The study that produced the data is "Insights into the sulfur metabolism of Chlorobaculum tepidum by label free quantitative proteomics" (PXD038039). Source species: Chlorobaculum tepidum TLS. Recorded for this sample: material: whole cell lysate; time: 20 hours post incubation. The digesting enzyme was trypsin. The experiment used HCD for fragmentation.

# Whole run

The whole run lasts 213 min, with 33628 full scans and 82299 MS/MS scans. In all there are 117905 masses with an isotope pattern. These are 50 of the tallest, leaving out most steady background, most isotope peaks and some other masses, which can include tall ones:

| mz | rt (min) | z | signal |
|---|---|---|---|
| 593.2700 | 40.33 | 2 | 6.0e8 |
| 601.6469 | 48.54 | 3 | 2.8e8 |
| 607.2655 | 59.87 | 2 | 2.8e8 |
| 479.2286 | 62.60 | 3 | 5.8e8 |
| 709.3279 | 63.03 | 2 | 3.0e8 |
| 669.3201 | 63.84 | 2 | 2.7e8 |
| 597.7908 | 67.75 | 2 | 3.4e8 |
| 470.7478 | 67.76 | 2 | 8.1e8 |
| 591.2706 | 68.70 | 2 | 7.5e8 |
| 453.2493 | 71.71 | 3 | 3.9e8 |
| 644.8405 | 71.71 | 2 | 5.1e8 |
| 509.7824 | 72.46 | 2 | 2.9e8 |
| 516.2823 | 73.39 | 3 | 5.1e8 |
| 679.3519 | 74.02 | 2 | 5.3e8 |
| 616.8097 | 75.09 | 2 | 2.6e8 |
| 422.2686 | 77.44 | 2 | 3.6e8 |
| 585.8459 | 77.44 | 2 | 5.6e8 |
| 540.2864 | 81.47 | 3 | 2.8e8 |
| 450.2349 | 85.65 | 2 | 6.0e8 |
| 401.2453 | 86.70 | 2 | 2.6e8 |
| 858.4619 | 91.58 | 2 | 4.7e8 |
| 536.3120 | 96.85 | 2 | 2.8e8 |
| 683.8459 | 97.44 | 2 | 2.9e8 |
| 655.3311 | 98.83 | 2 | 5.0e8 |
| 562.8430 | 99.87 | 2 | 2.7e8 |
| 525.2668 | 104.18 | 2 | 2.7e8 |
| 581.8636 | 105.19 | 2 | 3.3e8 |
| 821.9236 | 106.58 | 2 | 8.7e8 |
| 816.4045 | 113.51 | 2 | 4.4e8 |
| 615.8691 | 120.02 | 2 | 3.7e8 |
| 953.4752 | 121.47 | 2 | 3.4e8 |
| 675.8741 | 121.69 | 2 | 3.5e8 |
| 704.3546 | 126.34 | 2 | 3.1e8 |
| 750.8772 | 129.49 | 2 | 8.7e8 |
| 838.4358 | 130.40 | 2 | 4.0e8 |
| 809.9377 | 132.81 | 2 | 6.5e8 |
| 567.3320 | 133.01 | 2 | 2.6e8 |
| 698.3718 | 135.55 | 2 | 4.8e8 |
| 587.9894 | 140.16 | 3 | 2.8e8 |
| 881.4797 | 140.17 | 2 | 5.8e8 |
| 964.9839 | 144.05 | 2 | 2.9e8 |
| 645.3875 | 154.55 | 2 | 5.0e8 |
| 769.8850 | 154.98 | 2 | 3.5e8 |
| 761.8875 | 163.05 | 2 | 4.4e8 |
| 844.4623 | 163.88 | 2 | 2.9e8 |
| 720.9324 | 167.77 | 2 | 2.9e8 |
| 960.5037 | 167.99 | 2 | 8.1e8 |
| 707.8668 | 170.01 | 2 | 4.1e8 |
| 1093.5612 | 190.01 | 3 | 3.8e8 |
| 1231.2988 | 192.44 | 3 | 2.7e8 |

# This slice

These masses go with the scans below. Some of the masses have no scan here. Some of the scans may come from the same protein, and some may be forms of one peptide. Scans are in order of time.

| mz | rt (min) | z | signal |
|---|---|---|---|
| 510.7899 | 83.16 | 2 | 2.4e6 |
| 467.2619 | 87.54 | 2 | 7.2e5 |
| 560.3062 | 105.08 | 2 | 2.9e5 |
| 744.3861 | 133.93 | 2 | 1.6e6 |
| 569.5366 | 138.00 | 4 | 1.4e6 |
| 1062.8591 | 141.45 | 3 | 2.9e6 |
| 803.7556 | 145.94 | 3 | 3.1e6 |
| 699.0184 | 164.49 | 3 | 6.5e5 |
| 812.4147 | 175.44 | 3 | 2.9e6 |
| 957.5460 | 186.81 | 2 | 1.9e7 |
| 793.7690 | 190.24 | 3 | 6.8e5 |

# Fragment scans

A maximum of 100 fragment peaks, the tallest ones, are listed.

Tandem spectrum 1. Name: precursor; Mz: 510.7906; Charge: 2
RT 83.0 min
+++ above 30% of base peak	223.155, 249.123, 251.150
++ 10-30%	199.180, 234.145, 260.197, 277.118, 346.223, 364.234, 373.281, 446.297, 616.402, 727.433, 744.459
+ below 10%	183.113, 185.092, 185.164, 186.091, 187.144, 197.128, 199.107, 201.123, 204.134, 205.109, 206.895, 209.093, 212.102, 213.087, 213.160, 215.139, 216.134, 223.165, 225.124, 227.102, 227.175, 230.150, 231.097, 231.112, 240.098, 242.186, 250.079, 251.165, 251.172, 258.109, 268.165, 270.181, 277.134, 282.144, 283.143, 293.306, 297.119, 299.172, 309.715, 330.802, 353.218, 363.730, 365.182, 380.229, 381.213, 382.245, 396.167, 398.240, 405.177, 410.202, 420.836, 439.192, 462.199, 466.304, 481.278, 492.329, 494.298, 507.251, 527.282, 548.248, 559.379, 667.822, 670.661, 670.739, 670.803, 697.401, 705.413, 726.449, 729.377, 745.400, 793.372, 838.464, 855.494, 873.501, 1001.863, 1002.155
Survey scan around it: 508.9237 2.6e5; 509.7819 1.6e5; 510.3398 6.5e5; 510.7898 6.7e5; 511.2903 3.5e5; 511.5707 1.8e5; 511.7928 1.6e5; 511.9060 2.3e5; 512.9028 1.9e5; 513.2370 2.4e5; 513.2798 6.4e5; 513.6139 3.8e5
Fragment ions: y2+ +SK (234.145), y4+ +VI (446.297), y5+ +L (559.379), y6+ +G (616.402), y7+ +Q (744.459), y8+ +E (873.501), b2+ +FE (277.118), b3+ +Q (405.177), b4+ +G (462.199), y2-H2O+ (216.134), y4-NH3++ (215.139), y7-H2O+ (726.449), y7-NH3+ (727.433), y7-H2O++ (363.730), y8-H2O+ (855.494), a2+ (249.123), internal GLV (270.181), internal QGL (299.172), internal QGLV (398.240)
Best candidate: FEQGLVISK
Assignment confidence: very high

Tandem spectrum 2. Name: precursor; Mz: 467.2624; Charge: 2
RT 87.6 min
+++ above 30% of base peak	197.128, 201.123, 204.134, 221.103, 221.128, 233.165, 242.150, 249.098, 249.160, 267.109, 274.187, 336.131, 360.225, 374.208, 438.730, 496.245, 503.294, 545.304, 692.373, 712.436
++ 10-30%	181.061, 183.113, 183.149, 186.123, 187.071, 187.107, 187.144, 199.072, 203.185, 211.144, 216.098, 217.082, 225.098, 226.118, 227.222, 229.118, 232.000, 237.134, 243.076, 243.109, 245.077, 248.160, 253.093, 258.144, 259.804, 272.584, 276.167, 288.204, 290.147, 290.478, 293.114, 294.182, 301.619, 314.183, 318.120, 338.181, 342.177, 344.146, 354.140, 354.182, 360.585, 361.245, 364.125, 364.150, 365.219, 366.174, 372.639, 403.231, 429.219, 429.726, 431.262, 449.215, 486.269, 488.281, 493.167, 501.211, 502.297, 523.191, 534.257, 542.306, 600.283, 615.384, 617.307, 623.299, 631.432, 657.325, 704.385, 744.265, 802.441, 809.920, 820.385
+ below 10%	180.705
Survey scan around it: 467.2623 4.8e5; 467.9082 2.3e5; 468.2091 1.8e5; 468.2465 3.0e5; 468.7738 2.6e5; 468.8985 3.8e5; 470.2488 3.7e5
Fragment ions: y2+ +GK (204.134), y4+ +GV (360.225), y5+ +A (431.262), y6+ +G (488.281), y7+ +G (545.304), y8+ +F (692.373), y9++ +L (403.231), b3+ +AGL (242.150), y2-H2O+ (186.123), y2-NH3+ (187.107)
Best candidate: AGLFGGAGVGK
Assignment confidence: very high

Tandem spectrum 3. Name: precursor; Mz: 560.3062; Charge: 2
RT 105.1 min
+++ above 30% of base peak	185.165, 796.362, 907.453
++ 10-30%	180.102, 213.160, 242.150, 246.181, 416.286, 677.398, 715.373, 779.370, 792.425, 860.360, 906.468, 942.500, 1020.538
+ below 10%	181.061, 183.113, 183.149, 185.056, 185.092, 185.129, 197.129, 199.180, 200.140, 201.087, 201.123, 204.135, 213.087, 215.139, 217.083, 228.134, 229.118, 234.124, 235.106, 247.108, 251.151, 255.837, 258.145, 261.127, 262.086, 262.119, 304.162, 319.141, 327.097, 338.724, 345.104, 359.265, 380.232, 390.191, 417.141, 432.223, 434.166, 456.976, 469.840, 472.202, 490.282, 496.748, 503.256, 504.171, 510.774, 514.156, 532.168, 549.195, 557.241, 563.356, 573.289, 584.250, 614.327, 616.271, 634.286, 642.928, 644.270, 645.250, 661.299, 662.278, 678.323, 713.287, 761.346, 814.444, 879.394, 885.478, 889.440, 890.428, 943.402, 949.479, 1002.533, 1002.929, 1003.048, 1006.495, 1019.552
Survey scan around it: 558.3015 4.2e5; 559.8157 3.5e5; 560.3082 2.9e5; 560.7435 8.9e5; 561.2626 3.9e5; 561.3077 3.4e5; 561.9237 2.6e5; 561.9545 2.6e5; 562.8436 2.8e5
Fragment ions: -
Best candidate: not identified

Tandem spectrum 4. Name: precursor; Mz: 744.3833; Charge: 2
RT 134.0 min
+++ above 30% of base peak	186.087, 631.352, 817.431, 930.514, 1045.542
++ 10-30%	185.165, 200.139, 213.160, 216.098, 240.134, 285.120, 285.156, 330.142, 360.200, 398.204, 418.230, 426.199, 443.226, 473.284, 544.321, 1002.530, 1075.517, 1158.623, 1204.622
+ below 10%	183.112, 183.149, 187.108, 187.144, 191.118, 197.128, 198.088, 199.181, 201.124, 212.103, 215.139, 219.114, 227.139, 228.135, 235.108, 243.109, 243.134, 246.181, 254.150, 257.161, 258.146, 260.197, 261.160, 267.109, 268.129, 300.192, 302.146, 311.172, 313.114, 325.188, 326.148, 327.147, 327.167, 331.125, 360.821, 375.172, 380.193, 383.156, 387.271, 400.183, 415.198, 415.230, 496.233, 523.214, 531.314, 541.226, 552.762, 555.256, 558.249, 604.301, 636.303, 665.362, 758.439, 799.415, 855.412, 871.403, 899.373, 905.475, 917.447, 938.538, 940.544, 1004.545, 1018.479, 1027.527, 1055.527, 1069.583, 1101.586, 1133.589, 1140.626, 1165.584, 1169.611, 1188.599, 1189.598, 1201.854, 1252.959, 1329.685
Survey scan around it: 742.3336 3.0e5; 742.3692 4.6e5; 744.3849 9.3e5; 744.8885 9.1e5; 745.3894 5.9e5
Fragment ions: y3+ +GQR (360.200), y4+ +I (473.284), y5+ +A (544.321), y6+ +S (631.352), y7+ +W (817.431), y8+ +L (930.514), y9+ +D (1045.542), y10+ +I (1158.623), y12+ +GN (1329.685), b3+ +SAG (216.098), b4+ +N (330.142), b5+ +I (443.226), b6+ +D (558.249), y7-H2O+ (799.415), y9-H2O+ (1027.527), y10-H2O+ (1140.626), b3-H2O+ (198.088), b4-NH3+ (313.114), b5-NH3+ (426.199), b6-NH3+ (541.226), a4+ (302.146), a5+ (415.230), internal NI-CO (200.139), internal NI (228.135), internal AGN (243.109), internal GNID (400.183), internal DLW (415.198)
Best candidate: SAGNIDLWSAIGQR
Assignment confidence: very high
Likely interfering peptide: ANVAEVM(ox)NIIGDVK [z=2] - b2+ (186.087), y2+ (246.181), b3+ (285.156), y4+ (418.230), y5+ (531.314), y7+ (758.439), y8+ (905.475), y9+ (1004.545), y10+ (1133.589), y11+ (1204.622)

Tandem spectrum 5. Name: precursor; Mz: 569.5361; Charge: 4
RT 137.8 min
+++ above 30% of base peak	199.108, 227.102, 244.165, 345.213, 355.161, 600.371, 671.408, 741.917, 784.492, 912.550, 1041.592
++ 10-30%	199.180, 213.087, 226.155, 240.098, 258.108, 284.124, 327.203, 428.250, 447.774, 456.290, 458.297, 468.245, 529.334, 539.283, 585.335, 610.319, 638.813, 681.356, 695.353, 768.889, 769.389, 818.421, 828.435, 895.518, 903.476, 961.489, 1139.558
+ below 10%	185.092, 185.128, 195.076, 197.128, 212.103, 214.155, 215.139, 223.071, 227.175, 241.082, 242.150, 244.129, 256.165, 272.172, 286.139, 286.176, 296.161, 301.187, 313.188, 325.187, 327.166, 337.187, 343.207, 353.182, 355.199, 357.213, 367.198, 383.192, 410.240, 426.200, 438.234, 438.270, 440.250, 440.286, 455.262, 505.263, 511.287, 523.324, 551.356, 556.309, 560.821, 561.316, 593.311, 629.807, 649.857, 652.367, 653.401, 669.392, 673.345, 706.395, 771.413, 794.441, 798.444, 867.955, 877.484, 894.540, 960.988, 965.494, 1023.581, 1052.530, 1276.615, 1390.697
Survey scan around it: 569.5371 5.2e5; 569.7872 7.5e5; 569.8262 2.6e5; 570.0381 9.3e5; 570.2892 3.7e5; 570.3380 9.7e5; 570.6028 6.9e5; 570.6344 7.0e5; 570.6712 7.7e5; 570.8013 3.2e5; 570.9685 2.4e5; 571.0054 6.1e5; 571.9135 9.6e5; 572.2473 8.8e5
Fragment ions: y2+ +PR (272.172), y3+ +A (343.207), y4+ +L (456.290), y5+ +E (585.335), y6+ +W (771.413), y7+ +G (828.435), y8+ +H (965.494), y9+ +S (1052.530), y10+ +S (1139.558), y11+ +H (1276.615), y11++ (638.813), y12++ +L (695.353), y13++ +F (768.889), y14++ +V (818.421), y15++ +V (867.955), y16++ +A (903.476), y17++ +D (960.988), y18+++ +P (673.345), y18++++ (505.263), b2+ +EQ (258.108), b3+ +P (355.161), y11-H2O++ (629.807), b2-H2O+ (240.098), b2-NH3+ (241.082), a3+ (327.166), internal PDA (284.124), internal DAV (286.139), internal PDAV (383.192), y13++ iso1 (769.389), y17++ iso1 (961.489)
Best candidate: EQPDAVVFLHSSHGWELAPR
Assignment confidence: very high

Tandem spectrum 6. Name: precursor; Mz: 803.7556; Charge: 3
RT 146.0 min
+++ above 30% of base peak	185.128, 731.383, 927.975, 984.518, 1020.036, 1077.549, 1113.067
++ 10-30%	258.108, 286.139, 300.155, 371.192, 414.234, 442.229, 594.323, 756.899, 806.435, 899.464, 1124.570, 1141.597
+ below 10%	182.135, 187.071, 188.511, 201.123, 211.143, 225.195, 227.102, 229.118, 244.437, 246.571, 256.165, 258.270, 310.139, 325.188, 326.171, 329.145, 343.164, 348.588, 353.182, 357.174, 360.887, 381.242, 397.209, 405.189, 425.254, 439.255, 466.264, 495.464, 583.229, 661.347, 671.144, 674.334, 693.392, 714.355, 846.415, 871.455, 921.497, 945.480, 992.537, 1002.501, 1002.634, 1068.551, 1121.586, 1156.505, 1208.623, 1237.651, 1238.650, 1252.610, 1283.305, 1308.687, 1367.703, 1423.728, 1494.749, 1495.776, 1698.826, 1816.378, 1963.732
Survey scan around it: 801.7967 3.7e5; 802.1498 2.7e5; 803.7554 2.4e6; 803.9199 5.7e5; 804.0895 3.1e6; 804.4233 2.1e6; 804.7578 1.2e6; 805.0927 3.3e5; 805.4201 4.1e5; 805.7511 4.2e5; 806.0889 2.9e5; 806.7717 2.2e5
Fragment ions: y6+ (731.383), y7+ +D (846.415), y8+ +V (945.480), y10+ +PV (1141.597), y14++ (756.899), y15++ +V (806.435), y17++ +GE (899.464), y18++ +G (927.975), y19++ +L (984.518), y20++ +A (1020.036), y21++ +D (1077.549), y22++ +A (1113.067), b2+ +AL (185.128), b3+ +A (256.165), b4+ +D (371.192), b5+ +A (442.229), y6-NH3+ (714.355), y10-NH3+ (1124.570), y12-NH3+ (1367.703), y14-NH3+ (1495.776), y21-H2O++ (1068.551), b4-H2O+ (353.182), b7-H2O+ (594.323), a5+ (414.234), internal AD (187.071), internal EV-CO (201.123), internal EV (229.118), internal ADA (258.108), internal LAD (300.155), internal DALG (357.174)
Best candidate: ALADALGGEVGASRPVVDAGWLER
Assignment confidence: very high
Likely interfering peptide: GIDLSEADLVGATFAK [z=2] - b3+ (286.139), y4+ (466.264), y7+ (693.392), y9+ (921.497), y10+ (992.537), y11+ (1121.586)

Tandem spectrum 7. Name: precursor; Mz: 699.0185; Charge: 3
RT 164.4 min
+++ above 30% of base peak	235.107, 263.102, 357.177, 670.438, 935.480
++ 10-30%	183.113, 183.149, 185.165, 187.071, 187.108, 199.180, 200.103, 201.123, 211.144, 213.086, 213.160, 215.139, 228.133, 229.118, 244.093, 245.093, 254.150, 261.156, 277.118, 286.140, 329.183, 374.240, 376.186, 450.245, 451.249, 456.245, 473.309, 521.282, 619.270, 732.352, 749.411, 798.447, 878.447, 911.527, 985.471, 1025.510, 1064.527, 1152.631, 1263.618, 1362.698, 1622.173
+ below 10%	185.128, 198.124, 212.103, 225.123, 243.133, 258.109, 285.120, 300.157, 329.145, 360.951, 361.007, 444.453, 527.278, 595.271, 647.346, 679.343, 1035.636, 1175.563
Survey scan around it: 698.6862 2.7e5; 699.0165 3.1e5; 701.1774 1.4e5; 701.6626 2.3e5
Fragment ions: -
Best candidate: no reliable match
Seems to contain ions of: DFLAGDIVAQEGEFEVLNK [z=3] - y2+ (261.156), b2+ (263.102), y3+ (374.240), b3+ (376.186), y4+ (473.309), b6+ (619.270), b7+ (732.352), y8+ (935.480), y9+ (1064.527), y11+ (1263.618), y12+ (1362.698)

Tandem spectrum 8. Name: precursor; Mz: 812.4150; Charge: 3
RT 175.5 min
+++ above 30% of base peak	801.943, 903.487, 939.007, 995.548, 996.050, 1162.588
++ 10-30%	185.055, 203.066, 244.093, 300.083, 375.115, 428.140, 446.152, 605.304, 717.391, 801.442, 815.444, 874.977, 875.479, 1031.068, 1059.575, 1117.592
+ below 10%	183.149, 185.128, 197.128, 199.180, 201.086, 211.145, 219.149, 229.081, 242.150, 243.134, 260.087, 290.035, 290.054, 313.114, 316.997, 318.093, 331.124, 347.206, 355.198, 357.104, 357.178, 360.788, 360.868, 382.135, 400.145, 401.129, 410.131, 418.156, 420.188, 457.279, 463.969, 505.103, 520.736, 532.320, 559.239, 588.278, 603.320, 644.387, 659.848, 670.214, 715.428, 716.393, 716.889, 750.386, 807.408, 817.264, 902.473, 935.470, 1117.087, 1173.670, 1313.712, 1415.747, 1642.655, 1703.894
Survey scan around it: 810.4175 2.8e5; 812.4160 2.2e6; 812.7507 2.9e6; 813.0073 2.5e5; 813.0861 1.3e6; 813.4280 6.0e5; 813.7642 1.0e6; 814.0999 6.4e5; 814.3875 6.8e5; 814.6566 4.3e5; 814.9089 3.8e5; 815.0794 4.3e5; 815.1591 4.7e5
Fragment ions: y5+ (605.304), y7+ +PI (815.444), y8+ +S (902.473), y10+ +PY (1162.588), y11++ +R (659.848), y12++ +L (716.393), y14++ +GL (801.442), y15++ +F (874.977), y16++ +G (903.487), y17++ +A (939.007), y18++ +L (995.548), y19++ +A (1031.068), y20++ +G (1059.575), y21++ +D (1117.087), b2+ +DS (203.066), b3+ +D (318.093), b4+ +G (375.115), b5+ +A (446.152), b6+ +L (559.239), y3-NH3+ (420.188), y5-NH3+ (588.278), b2-H2O+ (185.055), b3-H2O+ (300.083), b4-H2O+ (357.104), b5-H2O+ (428.140), a5+ (418.156), internal PI-CO (183.149), internal AL (185.128), internal PI (211.145), internal GAL (242.150), internal DGA (244.093), internal SDG (260.087), internal SDGA (331.124), internal DGAL (357.178), y14++ iso1 (801.943), y15++ iso1 (875.479), y18++ iso1 (996.050), y21++ iso1 (1117.592)
Best candidate: DSDGALAGFGLLRPYSPIPAFDR
Assignment confidence: very high

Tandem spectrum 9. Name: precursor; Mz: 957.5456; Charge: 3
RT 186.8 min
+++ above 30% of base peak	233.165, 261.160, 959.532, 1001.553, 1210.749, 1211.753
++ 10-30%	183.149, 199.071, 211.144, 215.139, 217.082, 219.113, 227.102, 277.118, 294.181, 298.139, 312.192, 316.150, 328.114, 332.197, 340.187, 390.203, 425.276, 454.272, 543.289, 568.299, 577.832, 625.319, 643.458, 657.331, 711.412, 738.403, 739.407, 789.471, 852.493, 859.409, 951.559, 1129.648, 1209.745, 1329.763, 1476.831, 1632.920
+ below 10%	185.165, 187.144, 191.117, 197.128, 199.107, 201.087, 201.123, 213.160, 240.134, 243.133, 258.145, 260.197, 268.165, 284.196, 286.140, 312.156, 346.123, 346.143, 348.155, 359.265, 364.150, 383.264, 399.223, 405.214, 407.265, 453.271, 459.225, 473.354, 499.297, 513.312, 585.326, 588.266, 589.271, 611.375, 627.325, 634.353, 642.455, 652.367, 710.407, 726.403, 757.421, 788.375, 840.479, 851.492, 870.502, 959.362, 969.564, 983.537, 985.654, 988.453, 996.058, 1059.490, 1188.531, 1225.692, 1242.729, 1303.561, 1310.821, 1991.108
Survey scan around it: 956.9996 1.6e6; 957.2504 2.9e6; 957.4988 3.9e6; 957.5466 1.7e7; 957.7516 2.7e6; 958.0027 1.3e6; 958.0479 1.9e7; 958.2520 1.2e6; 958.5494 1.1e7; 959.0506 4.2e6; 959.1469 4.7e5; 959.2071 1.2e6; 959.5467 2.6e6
Fragment ions: -
Best candidate: unidentified

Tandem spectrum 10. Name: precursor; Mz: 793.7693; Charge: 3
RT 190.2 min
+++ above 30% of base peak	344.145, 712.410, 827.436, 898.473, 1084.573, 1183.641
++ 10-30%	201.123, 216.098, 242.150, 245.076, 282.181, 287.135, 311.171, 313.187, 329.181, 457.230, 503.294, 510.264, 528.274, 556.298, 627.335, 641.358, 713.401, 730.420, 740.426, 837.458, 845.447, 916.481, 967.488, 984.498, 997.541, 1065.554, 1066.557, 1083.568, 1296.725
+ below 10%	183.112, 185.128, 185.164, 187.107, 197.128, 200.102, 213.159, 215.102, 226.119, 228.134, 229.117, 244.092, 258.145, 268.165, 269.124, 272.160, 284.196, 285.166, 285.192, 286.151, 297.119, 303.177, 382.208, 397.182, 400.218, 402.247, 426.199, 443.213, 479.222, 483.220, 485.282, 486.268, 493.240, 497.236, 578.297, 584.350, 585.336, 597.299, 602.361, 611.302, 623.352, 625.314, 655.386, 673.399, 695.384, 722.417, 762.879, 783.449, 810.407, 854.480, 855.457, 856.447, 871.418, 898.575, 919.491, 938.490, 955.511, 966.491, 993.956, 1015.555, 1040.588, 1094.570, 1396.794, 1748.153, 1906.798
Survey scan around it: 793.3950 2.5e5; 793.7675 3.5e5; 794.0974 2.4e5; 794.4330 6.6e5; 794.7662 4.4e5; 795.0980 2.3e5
Fragment ions: -
Best candidate: no peptide assigned

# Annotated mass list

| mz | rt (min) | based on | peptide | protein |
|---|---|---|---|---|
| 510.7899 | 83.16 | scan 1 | FEQGLVISK | Membrane protein, putative (Q8KF44) |
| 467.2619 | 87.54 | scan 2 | AGLFGGAGVGK | atpD1 |
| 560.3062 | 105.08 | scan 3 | not assigned | - |
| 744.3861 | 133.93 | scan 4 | SAGNIDLWSAIGQR | Nitroreductase domain-containing protein (Q8KE76) |
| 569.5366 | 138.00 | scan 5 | EQPDAVVFLHSSHGWELAPR | etfA |
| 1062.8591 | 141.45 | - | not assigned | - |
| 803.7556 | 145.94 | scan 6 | ALADALGGEVGASRPVVDAGWLER | etfA |
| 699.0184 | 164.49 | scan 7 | not assigned | - |
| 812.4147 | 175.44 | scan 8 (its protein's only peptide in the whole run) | DSDGALAGFGLLRPYSPIPAFDR | Acetyltransferase GNAT family (Q8KCY9) (rests on one peptide) |
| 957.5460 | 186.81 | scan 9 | not assigned | - |
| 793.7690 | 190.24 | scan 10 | not assigned | - |

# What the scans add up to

- Scans 5 and 6: 2 peptides of Electron transfer flavoprotein, alpha subunit (etfA, Q8KAL5). These scans cover residues 75-94 and 204-227 of its 302 residues.